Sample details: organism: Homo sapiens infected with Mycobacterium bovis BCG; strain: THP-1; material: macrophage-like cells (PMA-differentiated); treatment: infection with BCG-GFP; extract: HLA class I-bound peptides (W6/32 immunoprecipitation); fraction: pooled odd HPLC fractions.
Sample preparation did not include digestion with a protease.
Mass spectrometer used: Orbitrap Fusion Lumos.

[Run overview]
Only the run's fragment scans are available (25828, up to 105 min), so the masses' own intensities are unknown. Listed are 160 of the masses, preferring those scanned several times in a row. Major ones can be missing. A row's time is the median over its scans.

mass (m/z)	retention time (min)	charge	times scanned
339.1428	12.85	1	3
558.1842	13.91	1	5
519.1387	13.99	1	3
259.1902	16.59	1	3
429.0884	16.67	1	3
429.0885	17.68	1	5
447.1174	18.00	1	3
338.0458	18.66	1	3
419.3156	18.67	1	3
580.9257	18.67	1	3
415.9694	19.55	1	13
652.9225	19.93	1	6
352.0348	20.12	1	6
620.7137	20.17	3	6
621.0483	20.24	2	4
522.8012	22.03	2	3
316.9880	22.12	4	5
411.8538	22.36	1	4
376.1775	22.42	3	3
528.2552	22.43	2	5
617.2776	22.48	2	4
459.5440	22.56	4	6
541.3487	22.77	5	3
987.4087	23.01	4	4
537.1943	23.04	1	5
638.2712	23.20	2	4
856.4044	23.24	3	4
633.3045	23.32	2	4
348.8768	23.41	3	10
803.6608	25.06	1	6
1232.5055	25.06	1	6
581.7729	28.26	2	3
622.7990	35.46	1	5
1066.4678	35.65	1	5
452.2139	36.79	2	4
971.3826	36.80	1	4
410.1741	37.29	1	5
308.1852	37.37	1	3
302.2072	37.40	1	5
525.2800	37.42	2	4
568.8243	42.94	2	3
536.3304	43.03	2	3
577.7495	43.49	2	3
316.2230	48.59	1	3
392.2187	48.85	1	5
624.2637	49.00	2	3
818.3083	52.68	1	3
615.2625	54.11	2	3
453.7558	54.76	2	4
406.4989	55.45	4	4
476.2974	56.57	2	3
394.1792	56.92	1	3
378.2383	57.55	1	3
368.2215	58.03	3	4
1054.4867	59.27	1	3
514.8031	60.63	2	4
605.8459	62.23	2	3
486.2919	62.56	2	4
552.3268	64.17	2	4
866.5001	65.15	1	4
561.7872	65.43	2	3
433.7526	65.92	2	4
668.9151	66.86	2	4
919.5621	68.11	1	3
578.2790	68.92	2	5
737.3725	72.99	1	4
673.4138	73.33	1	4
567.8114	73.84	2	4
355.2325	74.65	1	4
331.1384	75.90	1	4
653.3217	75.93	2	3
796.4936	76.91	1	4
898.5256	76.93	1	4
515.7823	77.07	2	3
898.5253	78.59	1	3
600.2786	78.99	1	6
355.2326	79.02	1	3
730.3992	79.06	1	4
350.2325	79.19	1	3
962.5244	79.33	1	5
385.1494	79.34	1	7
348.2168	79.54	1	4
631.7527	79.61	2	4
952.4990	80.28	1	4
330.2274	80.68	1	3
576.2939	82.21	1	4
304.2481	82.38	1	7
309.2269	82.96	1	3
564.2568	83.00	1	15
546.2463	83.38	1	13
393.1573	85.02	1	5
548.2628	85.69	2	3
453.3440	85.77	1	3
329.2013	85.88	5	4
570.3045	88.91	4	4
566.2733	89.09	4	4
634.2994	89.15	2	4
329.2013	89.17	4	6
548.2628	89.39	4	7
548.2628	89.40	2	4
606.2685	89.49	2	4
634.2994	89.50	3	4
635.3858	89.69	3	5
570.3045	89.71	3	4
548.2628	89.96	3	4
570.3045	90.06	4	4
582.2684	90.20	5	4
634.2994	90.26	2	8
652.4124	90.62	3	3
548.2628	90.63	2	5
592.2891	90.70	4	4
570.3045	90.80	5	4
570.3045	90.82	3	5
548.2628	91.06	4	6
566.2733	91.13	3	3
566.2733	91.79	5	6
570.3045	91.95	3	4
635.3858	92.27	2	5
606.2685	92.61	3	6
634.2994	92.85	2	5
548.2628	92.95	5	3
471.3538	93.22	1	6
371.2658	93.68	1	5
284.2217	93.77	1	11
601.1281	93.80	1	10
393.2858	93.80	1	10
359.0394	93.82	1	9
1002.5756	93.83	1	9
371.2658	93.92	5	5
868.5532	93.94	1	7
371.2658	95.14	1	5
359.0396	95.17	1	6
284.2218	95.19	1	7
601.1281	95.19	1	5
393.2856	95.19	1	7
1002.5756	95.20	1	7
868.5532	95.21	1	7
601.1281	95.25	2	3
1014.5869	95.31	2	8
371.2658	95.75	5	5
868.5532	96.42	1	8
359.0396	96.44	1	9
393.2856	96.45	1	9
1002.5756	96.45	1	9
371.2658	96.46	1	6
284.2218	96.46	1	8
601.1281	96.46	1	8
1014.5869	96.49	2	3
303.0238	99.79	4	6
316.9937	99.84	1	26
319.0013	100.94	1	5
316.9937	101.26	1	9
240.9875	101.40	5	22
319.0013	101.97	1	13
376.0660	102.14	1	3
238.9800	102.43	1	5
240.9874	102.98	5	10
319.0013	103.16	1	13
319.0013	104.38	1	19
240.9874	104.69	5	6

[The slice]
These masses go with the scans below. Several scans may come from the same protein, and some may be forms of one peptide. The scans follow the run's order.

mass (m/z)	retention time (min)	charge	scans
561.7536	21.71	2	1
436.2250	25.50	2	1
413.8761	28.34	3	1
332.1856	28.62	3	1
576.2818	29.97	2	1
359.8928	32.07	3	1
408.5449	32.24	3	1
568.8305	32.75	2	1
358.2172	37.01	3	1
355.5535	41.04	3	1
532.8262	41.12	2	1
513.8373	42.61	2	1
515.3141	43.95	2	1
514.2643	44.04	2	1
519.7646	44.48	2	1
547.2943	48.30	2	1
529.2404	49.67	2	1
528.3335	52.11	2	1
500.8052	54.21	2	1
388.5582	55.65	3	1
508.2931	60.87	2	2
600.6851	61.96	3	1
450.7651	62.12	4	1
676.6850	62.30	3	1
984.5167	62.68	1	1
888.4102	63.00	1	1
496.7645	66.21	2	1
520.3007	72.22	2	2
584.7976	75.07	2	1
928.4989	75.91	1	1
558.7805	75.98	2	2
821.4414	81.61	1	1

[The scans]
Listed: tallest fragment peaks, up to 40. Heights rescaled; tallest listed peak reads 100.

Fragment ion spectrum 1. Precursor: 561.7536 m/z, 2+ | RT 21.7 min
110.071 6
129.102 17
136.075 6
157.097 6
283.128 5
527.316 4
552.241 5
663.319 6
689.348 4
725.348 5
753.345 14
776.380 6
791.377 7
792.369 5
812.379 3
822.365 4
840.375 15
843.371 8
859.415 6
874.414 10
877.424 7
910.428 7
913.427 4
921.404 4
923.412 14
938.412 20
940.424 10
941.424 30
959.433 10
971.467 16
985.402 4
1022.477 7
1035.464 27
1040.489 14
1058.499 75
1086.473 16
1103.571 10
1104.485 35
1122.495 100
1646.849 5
Proposed peptides:
1. SPM[Oxidation]QRHSTY, near certain, 99%
Fragment ions:
283.128  y2 +TY
663.319  y5 +RHS
791.377  y6 +Q
938.412  y7 +M[Oxidation]
1035.464  y8 +P
753.345  b6
840.375  b7 +S
941.424  b8 +T
874.414  y7-CH4SO
971.467  y8-CH4SO
689.348  b6-CH4SO
776.380  b7-CH4SO
822.365  b7-H2O
877.424  b8-CH4SO
923.412  b8-H2O
157.097  a2
725.348  a6
812.379  a7
913.427  a8
1122.495  prec
110.071  Imm-H
136.075  Imm-Y

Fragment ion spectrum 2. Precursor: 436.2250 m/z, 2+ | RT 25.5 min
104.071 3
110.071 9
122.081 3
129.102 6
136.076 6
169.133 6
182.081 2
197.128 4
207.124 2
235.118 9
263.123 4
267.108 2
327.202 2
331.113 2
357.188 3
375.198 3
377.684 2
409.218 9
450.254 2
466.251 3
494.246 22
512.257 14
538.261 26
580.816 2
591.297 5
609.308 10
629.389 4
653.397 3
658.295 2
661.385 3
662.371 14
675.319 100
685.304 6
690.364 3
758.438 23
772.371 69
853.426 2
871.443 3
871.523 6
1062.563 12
Proposed peptides: unassigned

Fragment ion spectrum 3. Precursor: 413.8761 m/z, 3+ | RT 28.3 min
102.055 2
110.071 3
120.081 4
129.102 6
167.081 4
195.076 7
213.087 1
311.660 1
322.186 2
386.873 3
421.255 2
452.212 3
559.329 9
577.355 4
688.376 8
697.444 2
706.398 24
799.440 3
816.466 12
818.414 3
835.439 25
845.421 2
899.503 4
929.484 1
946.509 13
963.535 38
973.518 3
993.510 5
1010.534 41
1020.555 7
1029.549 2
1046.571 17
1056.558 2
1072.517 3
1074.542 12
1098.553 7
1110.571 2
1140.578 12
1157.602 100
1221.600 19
Proposed peptides:
1. EM[Oxidation]KEERVRF, near certain, 99%
Fragment ions:
322.186  y2 +RF
421.255  y3 +V
577.355  y4 +R
706.398  y5 +E
835.439  y6 +E
963.535  y7 +K
1110.571  y8 +M[Oxidation]
1074.542  b8
818.414  y6-NH3
946.509  y7-NH3
1046.571  y8-CH4SO
213.087  b2-CH4SO
1010.534  b8-CH4SO
102.055  a1
120.081  Imm-F

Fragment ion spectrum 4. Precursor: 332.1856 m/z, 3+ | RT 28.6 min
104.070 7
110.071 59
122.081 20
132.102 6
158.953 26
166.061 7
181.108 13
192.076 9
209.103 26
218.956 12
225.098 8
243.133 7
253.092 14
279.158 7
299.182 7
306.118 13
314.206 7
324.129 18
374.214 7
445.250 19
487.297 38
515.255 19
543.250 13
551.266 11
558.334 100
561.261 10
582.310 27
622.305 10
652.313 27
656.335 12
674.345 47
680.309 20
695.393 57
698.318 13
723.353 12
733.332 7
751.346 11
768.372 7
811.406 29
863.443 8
Proposed peptides:
1. LADHAARQL, very likely, 95%
Fragment ions:
132.102  y1 +L
487.297  y4 +ARQ
558.334  y5 +A
695.393  y6 +H
863.443  b8
243.133  y2-NH3
299.182  AAR internal
324.129  ADH internal
110.071  Imm-H

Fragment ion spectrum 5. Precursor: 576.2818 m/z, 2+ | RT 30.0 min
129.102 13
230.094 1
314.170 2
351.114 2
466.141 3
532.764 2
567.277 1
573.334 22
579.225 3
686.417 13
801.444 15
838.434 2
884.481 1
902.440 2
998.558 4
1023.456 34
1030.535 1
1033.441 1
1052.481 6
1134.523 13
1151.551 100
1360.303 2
Proposed peptides: no reliable match

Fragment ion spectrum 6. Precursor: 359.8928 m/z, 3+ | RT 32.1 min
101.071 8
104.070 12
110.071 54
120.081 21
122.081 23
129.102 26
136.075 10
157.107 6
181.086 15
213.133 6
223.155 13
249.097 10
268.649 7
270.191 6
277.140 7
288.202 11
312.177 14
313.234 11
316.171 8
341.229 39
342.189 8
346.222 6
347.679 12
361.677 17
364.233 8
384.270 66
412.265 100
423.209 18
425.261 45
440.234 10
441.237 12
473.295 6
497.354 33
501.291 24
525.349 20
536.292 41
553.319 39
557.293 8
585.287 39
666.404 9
Proposed peptides:
1. RLAALQHRL, near certain, 99%
Fragment ions:
288.202  y2 +RL
425.261  y3 +H
213.133  y3^2+
553.319  y4 +Q
666.404  y5 +L
270.191  b2 +RL
341.229  b3 +A
412.265  b4 +A
525.349  b5 +L
536.292  y4-NH3
268.649  y4-NH3^2+
313.234  a3
384.270  a4
497.354  a5
101.071  Imm-Q
110.071  Imm-H

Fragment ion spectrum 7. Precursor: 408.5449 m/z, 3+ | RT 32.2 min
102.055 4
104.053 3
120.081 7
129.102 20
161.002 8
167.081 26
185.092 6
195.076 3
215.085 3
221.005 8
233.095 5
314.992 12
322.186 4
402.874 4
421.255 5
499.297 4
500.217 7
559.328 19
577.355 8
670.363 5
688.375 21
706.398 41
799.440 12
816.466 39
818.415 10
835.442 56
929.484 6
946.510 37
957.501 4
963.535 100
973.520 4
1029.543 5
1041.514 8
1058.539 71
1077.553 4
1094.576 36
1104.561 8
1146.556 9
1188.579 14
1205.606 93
Against scan 3, this peptide measures about 15.99 Da lighter. The peaks in common include scan 3's y2, y3, y4, y5, y6 and y7. Shifted by that mass: that scan's b8 to 1058.539, y8 to 1094.576.
Proposed peptides:
1. EMKEERVRF, near certain, 99%
Fragment ions:
322.186  y2 +RF
421.255  y3 +V
577.355  y4 +R
706.398  y5 +E
835.442  y6 +E
963.535  y7 +K
1094.576  y8 +M
1058.539  b8
818.415  y6-NH3
946.510  y7-NH3
1077.553  y8-NH3
500.217  b4-H2O
1041.514  b8-NH3
102.055  a1
233.095  a2
104.053  Imm-M
120.081  Imm-F

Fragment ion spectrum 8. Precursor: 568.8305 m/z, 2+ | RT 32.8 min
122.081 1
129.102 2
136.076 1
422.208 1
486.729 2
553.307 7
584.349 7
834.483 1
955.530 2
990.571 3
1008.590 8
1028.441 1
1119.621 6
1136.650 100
Proposed peptides:
1. APLRDPALRQ, very likely, 90%
Fragment ions:
584.349  y5
553.307  b5
834.483  b8 +PAL
990.571  b9 +R
1136.650  prec

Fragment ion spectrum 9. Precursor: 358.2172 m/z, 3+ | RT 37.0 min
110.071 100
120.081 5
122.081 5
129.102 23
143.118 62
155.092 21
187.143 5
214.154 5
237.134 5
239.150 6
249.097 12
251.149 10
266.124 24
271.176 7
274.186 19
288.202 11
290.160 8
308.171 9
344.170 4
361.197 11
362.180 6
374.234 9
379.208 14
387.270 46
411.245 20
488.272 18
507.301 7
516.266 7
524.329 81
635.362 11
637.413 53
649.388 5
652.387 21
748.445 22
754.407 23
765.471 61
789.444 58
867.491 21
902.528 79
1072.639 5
Proposed peptides:
1. GLHQLHVRL, near certain, 99%
Fragment ions:
288.202  y2 +RL
387.270  y3 +V
524.329  y4 +H
637.413  y5 +L
765.471  y6 +Q
902.528  y7 +H
308.171  b3 +GLH
271.176  y2-NH3
507.301  y4-NH3
748.445  y6-NH3
290.160  b3-H2O
143.118  a2
1072.639  prec
237.134  HV internal
251.149  LH internal
266.124  HQ internal
379.208  LHQ internal
516.266  HQLH internal
110.071  Imm-H

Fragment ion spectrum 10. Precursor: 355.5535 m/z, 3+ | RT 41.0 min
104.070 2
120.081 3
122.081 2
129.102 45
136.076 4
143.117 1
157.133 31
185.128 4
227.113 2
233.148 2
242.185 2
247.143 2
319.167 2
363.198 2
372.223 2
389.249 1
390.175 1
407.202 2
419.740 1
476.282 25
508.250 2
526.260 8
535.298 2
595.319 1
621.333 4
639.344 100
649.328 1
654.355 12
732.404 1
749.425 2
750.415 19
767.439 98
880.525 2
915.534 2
Proposed peptides:
1. IAIKYSRTL, near certain, 99%
Fragment ions:
233.148  y2 +TL
389.249  y3 +R
476.282  y4 +S
639.344  y5 +Y
767.439  y6 +K
880.525  y7 +I
185.128  b2 +IA
372.223  y3-NH3
621.333  y5-H2O
749.425  y6-H2O
750.415  y6-NH3
915.534  b8-H2O
157.133  a2
242.185  IK internal
407.202  YSR internal
508.250  YSRT internal
535.298  KYSR internal
136.076  Imm-Y

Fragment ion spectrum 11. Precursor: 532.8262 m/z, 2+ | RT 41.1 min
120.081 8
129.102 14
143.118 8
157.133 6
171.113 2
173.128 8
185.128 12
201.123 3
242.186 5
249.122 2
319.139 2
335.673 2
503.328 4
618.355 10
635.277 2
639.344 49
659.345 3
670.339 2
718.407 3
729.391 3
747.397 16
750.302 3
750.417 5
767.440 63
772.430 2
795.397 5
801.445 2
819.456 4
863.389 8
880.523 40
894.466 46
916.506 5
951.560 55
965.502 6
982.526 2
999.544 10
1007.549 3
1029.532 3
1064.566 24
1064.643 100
The same neutral mass as scan 10, at another charge and at about the same time. The peaks in common include scan 10's b2, y5, y6 and y7.
Proposed peptides:
1. IAIKYSRTL, near certain, 99%
Fragment ions:
639.344  y5
767.440  y6 +K
880.523  y7 +I
951.560  y8 +A
185.128  b2 +IA
750.417  y6-NH3
157.133  a2
1064.643  prec
242.186  IK internal

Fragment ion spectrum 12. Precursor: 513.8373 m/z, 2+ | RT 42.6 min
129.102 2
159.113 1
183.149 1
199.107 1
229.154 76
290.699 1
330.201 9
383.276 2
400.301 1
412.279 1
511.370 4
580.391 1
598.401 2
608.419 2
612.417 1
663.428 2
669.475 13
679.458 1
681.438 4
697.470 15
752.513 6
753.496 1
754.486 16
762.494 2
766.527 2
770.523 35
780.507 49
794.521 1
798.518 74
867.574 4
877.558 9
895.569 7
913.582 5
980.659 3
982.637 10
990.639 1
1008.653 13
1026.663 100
Proposed peptides:
1. RLLKSVTPL, near certain, 99%
Fragment ions:
229.154  y2 +PL
330.201  y3 +T
383.276  b3 +RLL
511.370  b4 +K
598.401  b5 +S
697.470  b6 +V
798.518  b7 +T
895.569  b8 +P
580.391  b5-H2O
290.699  b5-H2O^2+
679.458  b6-H2O
780.507  b7-H2O
877.558  b8-H2O
669.475  a6
770.523  a7
867.574  a8
1026.663  prec
199.107  TP internal

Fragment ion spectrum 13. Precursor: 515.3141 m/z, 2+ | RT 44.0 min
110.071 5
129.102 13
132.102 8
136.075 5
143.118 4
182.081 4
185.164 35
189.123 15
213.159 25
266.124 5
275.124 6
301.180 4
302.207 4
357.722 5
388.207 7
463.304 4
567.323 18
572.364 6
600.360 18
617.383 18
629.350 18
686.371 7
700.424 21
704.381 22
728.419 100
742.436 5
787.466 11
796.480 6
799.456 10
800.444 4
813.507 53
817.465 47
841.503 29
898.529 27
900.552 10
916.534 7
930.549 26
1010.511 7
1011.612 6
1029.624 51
Proposed peptides:
1. VLLHHQIGL, near certain, 99%
Fragment ions:
132.102  y1 +L
189.123  y2 +G
302.207  y3 +I
567.323  y5 +HQ
704.381  y6 +H
817.465  y7 +L
930.549  y8 +L
213.159  b2 +VL
463.304  b4 +LH
600.360  b5 +H
728.419  b6 +Q
841.503  b7 +I
898.529  b8 +G
800.444  y7-NH3
185.164  a2
572.364  a5
700.424  a6
813.507  a7
1029.624  prec
266.124  HQ internal
275.124  HH internal
388.207  LHH internal
110.071  Imm-H

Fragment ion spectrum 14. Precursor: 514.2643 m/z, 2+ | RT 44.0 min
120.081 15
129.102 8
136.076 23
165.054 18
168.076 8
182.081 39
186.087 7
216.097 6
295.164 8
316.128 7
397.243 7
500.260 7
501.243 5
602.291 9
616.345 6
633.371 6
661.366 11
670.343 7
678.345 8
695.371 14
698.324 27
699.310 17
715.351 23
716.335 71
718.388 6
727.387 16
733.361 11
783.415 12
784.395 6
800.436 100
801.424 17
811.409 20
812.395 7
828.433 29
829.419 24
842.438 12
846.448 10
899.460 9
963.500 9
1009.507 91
Proposed peptides:
1. QGFGKTNIY, near certain, 99%
Fragment ions:
182.081  y1 +Y
295.164  y2 +I
695.371  y6
842.438  y7 +F
899.460  y8 +G
186.087  b2 +QG
733.361  b7
846.448  b8 +I
678.345  y6-NH3
168.076  b2-H2O
316.128  b3-NH3
500.260  b5-H2O
501.243  b5-NH3
602.291  b6-NH3
715.351  b7-H2O
716.335  b7-NH3
828.433  b8-H2O
829.419  b8-NH3
216.097  TN internal
120.081  Imm-F
136.076  Imm-Y

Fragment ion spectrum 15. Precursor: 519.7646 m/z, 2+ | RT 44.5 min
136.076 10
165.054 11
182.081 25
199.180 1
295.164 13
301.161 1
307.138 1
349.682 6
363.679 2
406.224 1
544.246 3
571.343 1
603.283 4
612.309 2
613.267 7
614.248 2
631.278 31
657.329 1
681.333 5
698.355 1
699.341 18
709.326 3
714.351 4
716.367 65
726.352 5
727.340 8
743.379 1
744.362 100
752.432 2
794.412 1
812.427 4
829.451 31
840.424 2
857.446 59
Proposed peptides:
1. GSRENSLLY, near certain, 99%
Fragment ions:
182.081  y1 +Y
295.164  y2 +L
301.161  b3 +GSR
544.246  b5 +EN
631.278  b6 +S
744.362  b7 +L
857.446  b8 +L
613.267  b6-H2O
614.248  b6-NH3
307.138  b6-H2O^2+
726.352  b7-H2O
727.340  b7-NH3
363.679  b7-H2O^2+
840.424  b8-NH3
603.283  a6
716.367  a7
829.451  a8
136.076  Imm-Y

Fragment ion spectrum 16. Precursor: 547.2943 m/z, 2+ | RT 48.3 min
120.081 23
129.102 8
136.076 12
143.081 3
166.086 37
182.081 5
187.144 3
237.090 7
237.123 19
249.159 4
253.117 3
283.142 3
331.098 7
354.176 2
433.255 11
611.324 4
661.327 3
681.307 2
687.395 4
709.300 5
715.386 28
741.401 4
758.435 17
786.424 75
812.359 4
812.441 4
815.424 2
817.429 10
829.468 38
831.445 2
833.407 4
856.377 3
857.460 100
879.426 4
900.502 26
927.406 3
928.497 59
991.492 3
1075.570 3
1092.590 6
Proposed peptides:
1. YLRPGQAAAF, near certain, 99%
Fragment ions:
166.086  y1 +F
237.123  y2 +A
661.327  y7
817.429  y8 +R
433.255  b3 +YLR
715.386  b6 +PGQ
786.424  b7 +A
857.460  b8 +A
928.497  b9 +A
249.159  a2
687.395  a6
829.468  a8
900.502  a9
143.081  AA internal
283.142  PGQ internal
354.176  PGQA internal
120.081  Imm-F
136.076  Imm-Y

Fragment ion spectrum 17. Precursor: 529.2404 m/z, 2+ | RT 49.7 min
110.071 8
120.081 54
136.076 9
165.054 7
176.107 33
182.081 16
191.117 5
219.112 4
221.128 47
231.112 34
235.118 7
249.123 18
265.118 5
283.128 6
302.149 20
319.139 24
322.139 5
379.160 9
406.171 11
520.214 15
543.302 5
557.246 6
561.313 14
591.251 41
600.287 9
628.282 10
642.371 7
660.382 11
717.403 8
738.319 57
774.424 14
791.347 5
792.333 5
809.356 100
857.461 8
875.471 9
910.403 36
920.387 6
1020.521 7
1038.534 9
Proposed peptides:
1. FTAFANSHY, near certain, 99%
Fragment ions:
182.081  y1 +Y
319.139  y2 +H
406.171  y3 +S
520.214  y4 +N
591.251  y5 +A
738.319  y6 +F
809.356  y7 +A
910.403  y8 +T
249.123  b2 +FT
791.347  y7-H2O
792.333  y7-NH3
231.112  b2-H2O
302.149  b3-H2O
221.128  a2
191.117  AF-CO internal
219.112  AF internal
110.071  Imm-H
120.081  Imm-F
136.076  Imm-Y
Probably mixed in: HPNLVVGGTY, charge 2, m/z 528.78; its peaks: b2 235.118, y2 283.128, b5 561.313, b6 660.382, b7 717.403, b8 774.424, b9 875.471

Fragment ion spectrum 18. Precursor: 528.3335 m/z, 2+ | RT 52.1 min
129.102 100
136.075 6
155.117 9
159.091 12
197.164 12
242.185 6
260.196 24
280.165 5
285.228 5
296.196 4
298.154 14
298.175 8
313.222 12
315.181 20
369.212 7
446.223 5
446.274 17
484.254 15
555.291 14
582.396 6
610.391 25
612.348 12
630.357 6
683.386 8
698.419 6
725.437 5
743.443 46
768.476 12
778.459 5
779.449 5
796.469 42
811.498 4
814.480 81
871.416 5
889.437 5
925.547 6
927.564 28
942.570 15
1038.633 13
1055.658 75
Proposed peptides:
1. KIAPTVWKL, near certain, 99%
Fragment ions:
260.196  y2 +KL
446.274  y3 +W
743.443  y6 +PTV
814.480  y7 +A
927.564  y8 +I
242.185  b2 +KI
313.222  b3 +A
610.391  b6 +PTV
796.469  b7 +W
725.437  y6-H2O
296.196  b3-NH3
778.459  b7-H2O
779.449  b7-NH3
285.228  a3
582.396  a6
768.476  a7
1055.658  prec
280.165  PTV-H2O internal
298.175  PTV internal
315.181  WK internal
369.212  APTV internal
484.254  PTVW internal
612.348  PTVWK internal
159.091  Imm-W

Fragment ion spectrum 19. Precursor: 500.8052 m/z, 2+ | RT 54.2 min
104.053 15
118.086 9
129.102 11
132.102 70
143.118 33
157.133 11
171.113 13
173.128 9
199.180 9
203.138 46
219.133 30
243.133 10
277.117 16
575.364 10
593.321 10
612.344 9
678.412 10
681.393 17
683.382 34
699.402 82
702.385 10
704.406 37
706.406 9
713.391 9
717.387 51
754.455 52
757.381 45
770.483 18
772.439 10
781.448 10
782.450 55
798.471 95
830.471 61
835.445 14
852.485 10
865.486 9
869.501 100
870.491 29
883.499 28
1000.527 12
Proposed peptides:
1. KLIQSEVAL, very likely, 90%
Fragment ions:
132.102  y1 +L
203.138  y2 +A
699.402  b6
798.471  b7 +V
869.501  b8 +A
681.393  b6-H2O
781.448  b7-NH3
852.485  b8-NH3

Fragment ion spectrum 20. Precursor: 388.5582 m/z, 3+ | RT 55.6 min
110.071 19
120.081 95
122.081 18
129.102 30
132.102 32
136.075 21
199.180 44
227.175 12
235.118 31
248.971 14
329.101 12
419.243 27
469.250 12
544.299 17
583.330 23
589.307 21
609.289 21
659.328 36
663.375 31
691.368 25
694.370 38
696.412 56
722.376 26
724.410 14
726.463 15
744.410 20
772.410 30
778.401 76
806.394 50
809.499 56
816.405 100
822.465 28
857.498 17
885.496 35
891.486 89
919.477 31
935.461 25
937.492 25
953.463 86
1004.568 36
Proposed peptides:
1. ILDKGRAMFL, near certain, 99%
Fragment ions:
132.102  y1 +L
694.370  y6
822.465  y7 +K
937.492  y8 +D
469.250  y8^2+
227.175  b2 +IL
885.496  b8
919.477  y8-H2O
199.180  a2
857.498  a8
120.081  Imm-F

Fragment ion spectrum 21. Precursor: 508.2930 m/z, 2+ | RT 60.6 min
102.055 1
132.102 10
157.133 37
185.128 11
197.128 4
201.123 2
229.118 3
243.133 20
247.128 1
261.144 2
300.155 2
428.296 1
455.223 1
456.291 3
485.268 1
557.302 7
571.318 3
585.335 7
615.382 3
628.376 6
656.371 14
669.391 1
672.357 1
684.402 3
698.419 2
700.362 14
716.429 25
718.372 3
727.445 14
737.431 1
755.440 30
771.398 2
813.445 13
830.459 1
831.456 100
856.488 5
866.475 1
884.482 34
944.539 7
Proposed peptides:
1. ALDTRVVEL, near certain, 99%
Fragment ions:
132.102  y1 +L
261.144  y2 +E
615.382  y5 +RVV
716.429  y6 +T
831.456  y7 +D
944.539  y8 +L
185.128  b2 +AL
300.155  b3 +D
557.302  b5 +TR
656.371  b6 +V
755.440  b7 +V
884.482  b8 +E
243.133  y2-H2O
698.419  y6-H2O
813.445  y7-H2O
737.431  b7-H2O
866.475  b8-H2O
157.133  a2
628.376  a6
727.445  a7
856.488  a8
201.123  LD-CO internal
229.118  LD internal
456.291  TRVV internal
102.055  Imm-E

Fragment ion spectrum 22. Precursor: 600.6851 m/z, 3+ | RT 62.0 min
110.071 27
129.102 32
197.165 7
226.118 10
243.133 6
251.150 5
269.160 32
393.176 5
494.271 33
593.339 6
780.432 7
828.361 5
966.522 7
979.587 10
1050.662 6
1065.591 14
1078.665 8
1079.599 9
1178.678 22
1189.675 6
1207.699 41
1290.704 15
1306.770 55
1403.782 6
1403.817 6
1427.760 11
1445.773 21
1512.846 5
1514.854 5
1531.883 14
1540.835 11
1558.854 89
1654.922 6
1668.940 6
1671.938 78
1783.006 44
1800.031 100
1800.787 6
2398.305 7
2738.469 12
Proposed peptides:
1. KLLERLPEVEVPQHL, near certain, 99%
Fragment ions:
269.160  y2 +HL
494.271  y4 +PQ
593.339  y5 +V
1445.773  y12
1558.854  y13 +L
1671.938  y14 +L
979.587  b8
1078.665  b9 +V
1207.699  b10 +E
1306.770  b11 +V
1403.817  b12 +P
1531.883  b13 +Q
1668.940  b14 +H
251.150  y2-H2O
1427.760  y12-H2O
1540.835  y13-H2O
1654.922  y14-NH3
1514.854  b13-NH3
1050.662  a9
1800.031  prec
226.118  PQ internal
243.133  LE internal
110.071  Imm-H

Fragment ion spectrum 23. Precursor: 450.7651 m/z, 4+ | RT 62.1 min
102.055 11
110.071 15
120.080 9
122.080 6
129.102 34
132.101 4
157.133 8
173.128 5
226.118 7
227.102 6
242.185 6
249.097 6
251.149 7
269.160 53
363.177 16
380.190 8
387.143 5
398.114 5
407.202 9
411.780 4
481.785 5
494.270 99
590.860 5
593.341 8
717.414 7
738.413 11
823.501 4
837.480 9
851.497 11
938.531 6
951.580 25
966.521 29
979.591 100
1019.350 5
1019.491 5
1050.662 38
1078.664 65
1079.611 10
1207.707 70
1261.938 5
The same neutral mass as scan 22, at another charge and at about the same time. Recurring here: that scan's b8, b9, b10, y2, y4 and y5.
Proposed peptides:
1. KLLERLPEVEVPQHL, near certain, 99%
Fragment ions:
132.101  y1 +L
269.160  y2 +H
494.270  y4 +PQ
593.341  y5 +V
242.185  b2 +KL
979.591  b8
1078.664  b9 +V
1207.707  b10 +E
251.149  y2-H2O
380.190  y3-NH3
481.785  b8-NH3^2+
1050.662  a9
226.118  PQ internal
227.102  PE internal
363.177  PQH internal
102.055  Imm-E
110.071  Imm-H

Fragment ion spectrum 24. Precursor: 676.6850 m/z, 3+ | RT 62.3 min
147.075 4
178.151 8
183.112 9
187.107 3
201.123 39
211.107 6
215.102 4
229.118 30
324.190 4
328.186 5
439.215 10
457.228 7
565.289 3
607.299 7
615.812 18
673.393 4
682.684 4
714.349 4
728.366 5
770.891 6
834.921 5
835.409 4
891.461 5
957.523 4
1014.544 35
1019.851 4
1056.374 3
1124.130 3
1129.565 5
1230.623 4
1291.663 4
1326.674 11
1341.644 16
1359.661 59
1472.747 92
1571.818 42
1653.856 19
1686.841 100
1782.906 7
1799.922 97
Proposed peptides:
1. EVIDVLETDGHFREKLQ, near certain, 99%
Fragment ions:
147.075  y1 +Q
673.393  y5
957.523  y7 +HF
1014.544  y8 +G
1129.565  y9 +D
565.289  y9^2+
1230.623  y10 +T
615.812  y10^2+
1359.661  y11 +E
1472.747  y12 +L
1571.818  y13 +V
1686.841  y14 +D
1799.922  y15 +I
229.118  b2 +EV
457.228  b4 +ID
607.299  y10-NH3^2+
1341.644  y11-H2O
728.366  y12-NH3^2+
834.921  y14-H2O^2+
835.409  y14-NH3^2+
1782.906  y15-NH3
891.461  y15-H2O^2+
211.107  b2-H2O
324.190  b3-H2O
439.215  b4-H2O
201.123  a2
187.107  DV-CO internal
215.102  DV internal
328.186  VID internal

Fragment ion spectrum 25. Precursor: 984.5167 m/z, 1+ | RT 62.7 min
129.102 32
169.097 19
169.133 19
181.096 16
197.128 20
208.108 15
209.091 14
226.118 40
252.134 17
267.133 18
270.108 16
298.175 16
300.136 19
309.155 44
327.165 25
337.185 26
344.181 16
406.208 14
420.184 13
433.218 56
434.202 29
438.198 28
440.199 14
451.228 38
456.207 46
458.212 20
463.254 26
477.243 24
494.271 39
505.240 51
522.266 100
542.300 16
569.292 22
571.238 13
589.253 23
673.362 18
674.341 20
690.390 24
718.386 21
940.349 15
Proposed peptides:
1. [Gln->pyro-Glu]-QPKNAPVTF, near certain, 99%
Fragment ions:
267.133  y2 +TF
463.254  y4 +PV
209.091  b2 +[Gln->pyro-Glu]-QP
337.185  b3 +K
451.228  b4 +N
522.266  b5 +A
718.386  b7 +PV
433.218  b4-H2O
434.202  b4-NH3
505.240  b5-NH3
181.096  a2
494.271  a5
690.390  a7
298.175  PVT internal

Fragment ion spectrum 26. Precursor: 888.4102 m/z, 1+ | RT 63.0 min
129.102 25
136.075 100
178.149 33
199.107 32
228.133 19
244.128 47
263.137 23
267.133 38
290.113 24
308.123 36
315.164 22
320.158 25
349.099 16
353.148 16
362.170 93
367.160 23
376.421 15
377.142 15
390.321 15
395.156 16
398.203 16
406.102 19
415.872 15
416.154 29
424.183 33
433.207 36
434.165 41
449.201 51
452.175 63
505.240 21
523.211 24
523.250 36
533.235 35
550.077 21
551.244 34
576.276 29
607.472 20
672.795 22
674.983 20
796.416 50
Proposed peptides:
1. SGYSGVATF, near certain, 99%
Fragment ions:
267.133  y2 +TF
308.123  b3 +SGY
395.156  b4 +S
452.175  b5 +G
551.244  b6 +V
320.158  y3-H2O
377.142  b4-H2O
434.165  b5-H2O
533.235  b6-H2O
367.160  a4
424.183  a5
523.250  a6
228.133  GVA internal
244.128  SGV internal
315.164  SGVA internal
136.075  Imm-Y

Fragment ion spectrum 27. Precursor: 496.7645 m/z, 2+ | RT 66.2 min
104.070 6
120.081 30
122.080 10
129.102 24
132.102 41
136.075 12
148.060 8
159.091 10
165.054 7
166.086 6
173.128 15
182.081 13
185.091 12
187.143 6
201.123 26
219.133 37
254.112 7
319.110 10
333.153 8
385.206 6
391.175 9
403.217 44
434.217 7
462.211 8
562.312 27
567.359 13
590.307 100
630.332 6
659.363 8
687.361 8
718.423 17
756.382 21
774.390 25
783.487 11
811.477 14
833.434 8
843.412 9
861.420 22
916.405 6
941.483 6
Proposed peptides:
1. KAFGWPSSL, near certain, 99%
Fragment ions:
132.102  y1 +L
219.133  y2 +S
403.217  y4 +PS
590.307  b5
687.361  b6 +P
774.390  b7 +S
861.420  b8 +S
201.123  y2-H2O
385.206  y4-H2O
756.382  b7-H2O
843.412  b8-H2O
562.312  a5
659.363  a6
833.434  a8
185.091  PS internal
391.175  FGW internal
462.211  AFGW internal
120.081  Imm-F
159.091  Imm-W

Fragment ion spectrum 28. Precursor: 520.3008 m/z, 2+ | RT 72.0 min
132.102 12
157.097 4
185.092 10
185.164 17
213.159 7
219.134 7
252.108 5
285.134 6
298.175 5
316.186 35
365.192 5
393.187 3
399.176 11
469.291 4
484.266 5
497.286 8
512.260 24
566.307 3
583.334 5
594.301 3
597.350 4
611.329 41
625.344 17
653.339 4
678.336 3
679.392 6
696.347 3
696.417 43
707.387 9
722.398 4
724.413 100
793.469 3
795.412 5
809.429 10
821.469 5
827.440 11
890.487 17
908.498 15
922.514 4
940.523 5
Proposed peptides:
1. VLFHNLPSL, near certain, 99%
Fragment ions:
132.102  y1 +L
219.134  y2 +S
316.186  y3 +P
827.440  y7
940.523  y8 +L
213.159  b2 +VL
497.286  b4 +FH
611.329  b5 +N
724.413  b6 +L
821.469  b7 +P
908.498  b8 +S
298.175  y3-H2O
809.429  y7-H2O
922.514  y8-H2O
594.301  b5-NH3
707.387  b6-NH3
890.487  b8-H2O
185.164  a2
469.291  a4
583.334  a5
696.417  a6
793.469  a7
157.097  PS-CO internal
185.092  PS internal
252.108  HN internal
285.134  FH internal
365.192  HNL internal
399.176  FHN internal
512.260  LFHN internal

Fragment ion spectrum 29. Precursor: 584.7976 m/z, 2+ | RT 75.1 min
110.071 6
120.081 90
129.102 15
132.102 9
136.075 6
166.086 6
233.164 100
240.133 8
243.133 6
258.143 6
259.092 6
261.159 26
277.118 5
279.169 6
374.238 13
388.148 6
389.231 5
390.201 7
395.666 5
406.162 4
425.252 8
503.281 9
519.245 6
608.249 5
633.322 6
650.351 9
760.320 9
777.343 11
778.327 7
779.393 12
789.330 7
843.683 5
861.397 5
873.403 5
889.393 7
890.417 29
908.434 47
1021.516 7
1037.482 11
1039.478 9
Proposed peptides:
1. FLEEFEKNL, near certain, 99%
Fragment ions:
132.102  y1 +L
374.238  y3 +KN
503.281  y4 +E
650.351  y5 +F
779.393  y6 +E
908.434  y7 +E
1021.516  y8 +L
261.159  b2 +FL
390.201  b3 +E
519.245  b4 +E
1037.482  b8
633.322  y5-NH3
890.417  y7-H2O
777.343  b6-H2O
233.164  a2
240.133  EK-H2O internal
243.133  LE internal
258.143  EK internal
259.092  EE internal
277.118  EF internal
388.148  EEF-H2O internal
406.162  EEF internal
120.081  Imm-F

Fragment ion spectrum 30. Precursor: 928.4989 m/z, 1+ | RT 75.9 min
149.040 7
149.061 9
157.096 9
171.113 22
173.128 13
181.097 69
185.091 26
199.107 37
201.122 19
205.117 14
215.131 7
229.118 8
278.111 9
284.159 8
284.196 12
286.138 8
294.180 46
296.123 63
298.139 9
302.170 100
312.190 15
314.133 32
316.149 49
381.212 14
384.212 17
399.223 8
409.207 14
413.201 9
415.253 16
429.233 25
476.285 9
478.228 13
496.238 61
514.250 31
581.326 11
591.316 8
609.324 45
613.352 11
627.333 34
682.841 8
Proposed peptides:
1. SLDPTLPSV, near certain, 99%
Fragment ions:
205.117  y2 +SV
302.170  y3 +P
415.253  y4 +L
613.352  y6 +PT
201.122  b2 +SL
316.149  b3 +D
413.201  b4 +P
514.250  b5 +T
627.333  b6 +L
284.159  y3-H2O
496.238  b5-H2O
609.324  b6-H2O
173.128  a2
157.096  PS-CO internal
171.113  PT-CO internal
181.097  PT-H2O internal
185.091  PS internal
199.107  PT internal
229.118  LD internal
294.180  PTL-H2O internal
296.123  DPT-H2O internal
312.190  PTL internal
314.133  DPT internal
399.223  TLPS internal

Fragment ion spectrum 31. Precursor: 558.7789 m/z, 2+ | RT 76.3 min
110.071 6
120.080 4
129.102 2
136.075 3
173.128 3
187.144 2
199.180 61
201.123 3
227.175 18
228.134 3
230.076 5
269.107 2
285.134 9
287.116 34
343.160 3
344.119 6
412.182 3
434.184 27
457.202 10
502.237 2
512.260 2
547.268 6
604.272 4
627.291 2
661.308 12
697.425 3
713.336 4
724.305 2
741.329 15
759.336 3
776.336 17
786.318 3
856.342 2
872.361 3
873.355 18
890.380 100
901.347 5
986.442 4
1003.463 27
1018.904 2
Proposed peptides:
1. LLNDNIFHM, near certain, 99%
Fragment ions:
287.116  y2 +HM
434.184  y3 +F
547.268  y4 +I
661.308  y5 +N
776.336  y6 +D
890.380  y7 +N
1003.463  y8 +L
502.237  y8^2+
227.175  b2 +LL
269.107  y2-H2O
872.361  y7-H2O
873.355  y7-NH3
986.442  y8-NH3
199.180  a2
228.134  LN internal
230.076  ND internal
285.134  FH internal
343.160  LND internal
344.119  NDN internal
457.202  LNDN internal
512.260  NIFH internal
110.071  Imm-H
120.080  Imm-F

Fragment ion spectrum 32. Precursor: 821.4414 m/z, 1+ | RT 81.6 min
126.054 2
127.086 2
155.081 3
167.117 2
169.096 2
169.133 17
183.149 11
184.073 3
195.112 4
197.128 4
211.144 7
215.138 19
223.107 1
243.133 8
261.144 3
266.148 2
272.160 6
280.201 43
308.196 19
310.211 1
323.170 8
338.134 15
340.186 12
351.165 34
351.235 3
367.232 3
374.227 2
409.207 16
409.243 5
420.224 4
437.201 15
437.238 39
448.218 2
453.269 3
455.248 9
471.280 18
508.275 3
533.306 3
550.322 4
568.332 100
Proposed peptides:
1. [Gln->pyro-Glu]-QAAPPIEL, near certain, 99%
Fragment ions:
261.144  y2 +EL
374.227  y3 +I
471.280  y4 +P
568.332  y5 +P
351.165  b4
448.218  b5 +P
243.133  y2-H2O
453.269  y4-H2O
550.322  y5-H2O
155.081  a2
323.170  a4
420.224  a5
266.148  APP internal
308.196  PPI internal
340.186  PIE internal
437.238  PPIE internal

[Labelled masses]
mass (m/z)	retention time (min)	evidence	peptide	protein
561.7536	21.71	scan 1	SPM[Oxidation]QRHSTY	SPECC1
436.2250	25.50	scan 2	unknown	-
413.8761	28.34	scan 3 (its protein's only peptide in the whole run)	EM[Oxidation]KEERVRF	KNSTRN (rests on one peptide)
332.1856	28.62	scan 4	LADHAARQL	XPO1
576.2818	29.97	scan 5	unknown	-
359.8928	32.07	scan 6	RLAALQHRL	SH3TC1
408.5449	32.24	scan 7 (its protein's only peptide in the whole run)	EMKEERVRF	KNSTRN (rests on one peptide)
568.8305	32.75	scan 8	APLRDPALRQ	GRN
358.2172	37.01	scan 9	GLHQLHVRL	CLEC11A
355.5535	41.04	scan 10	IAIKYSRTL	AFF1
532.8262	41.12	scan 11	IAIKYSRTL	AFF1
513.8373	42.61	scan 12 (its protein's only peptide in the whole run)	RLLKSVTPL	SUGP2 (rests on one peptide)
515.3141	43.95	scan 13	VLLHHQIGL	IFIT1
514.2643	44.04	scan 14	QGFGKTNIY	STEEP1
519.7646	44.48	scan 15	GSRENSLLY	DPP9
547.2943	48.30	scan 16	YLRPGQAAAF	ITGB2
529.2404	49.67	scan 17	FTAFANSHY	SORL1
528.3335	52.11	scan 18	KIAPTVWKL	QSOX1
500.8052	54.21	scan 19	KLIQSEVAL	TRIP11
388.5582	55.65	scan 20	ILDKGRAMFL	ANAPC5
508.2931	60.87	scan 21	ALDTRVVEL	CLEC11A
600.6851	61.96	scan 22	KLLERLPEVEVPQHL	NUCB1
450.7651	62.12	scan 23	KLLERLPEVEVPQHL	NUCB1
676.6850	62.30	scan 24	EVIDVLETDGHFREKLQ	NUCB1
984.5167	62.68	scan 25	[Gln->pyro-Glu]-QPKNAPVTF	STEEP1
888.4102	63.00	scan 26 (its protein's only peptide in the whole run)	SGYSGVATF	APEX2 (rests on one peptide)
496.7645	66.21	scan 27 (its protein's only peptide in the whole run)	KAFGWPSSL	ZNF556 (rests on one peptide)
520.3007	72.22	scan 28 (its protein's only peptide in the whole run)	VLFHNLPSL	CD53 (rests on one peptide)
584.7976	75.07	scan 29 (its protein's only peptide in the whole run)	FLEEFEKNL	RAPGEF6 (rests on one peptide)
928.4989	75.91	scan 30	SLDPTLPSV	HERC1
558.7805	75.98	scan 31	LLNDNIFHM	RB1
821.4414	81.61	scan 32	[Gln->pyro-Glu]-QAAPPIEL	PRPF40A

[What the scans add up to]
- Scans 9 and 21: 2 peptides of C-type lectin domain family 11 member A (CLEC11A, Q9Y240, Homo sapiens). These scans cover residues 121-129 and 131-139 of its 323 residues.
- Scans 14 and 25: 2 peptides of STING ER exit protein (STEEP1, Q9H5V9, Homo sapiens). These scans cover residues 105-113 and 124-132 of its 222 residues.
- Scans 22, 23 and 24: 2 peptides of Nucleobindin-1 (NUCB1, Q02818, Homo sapiens). These scans cover residues 57-73 and 447-461 of its 461 residues.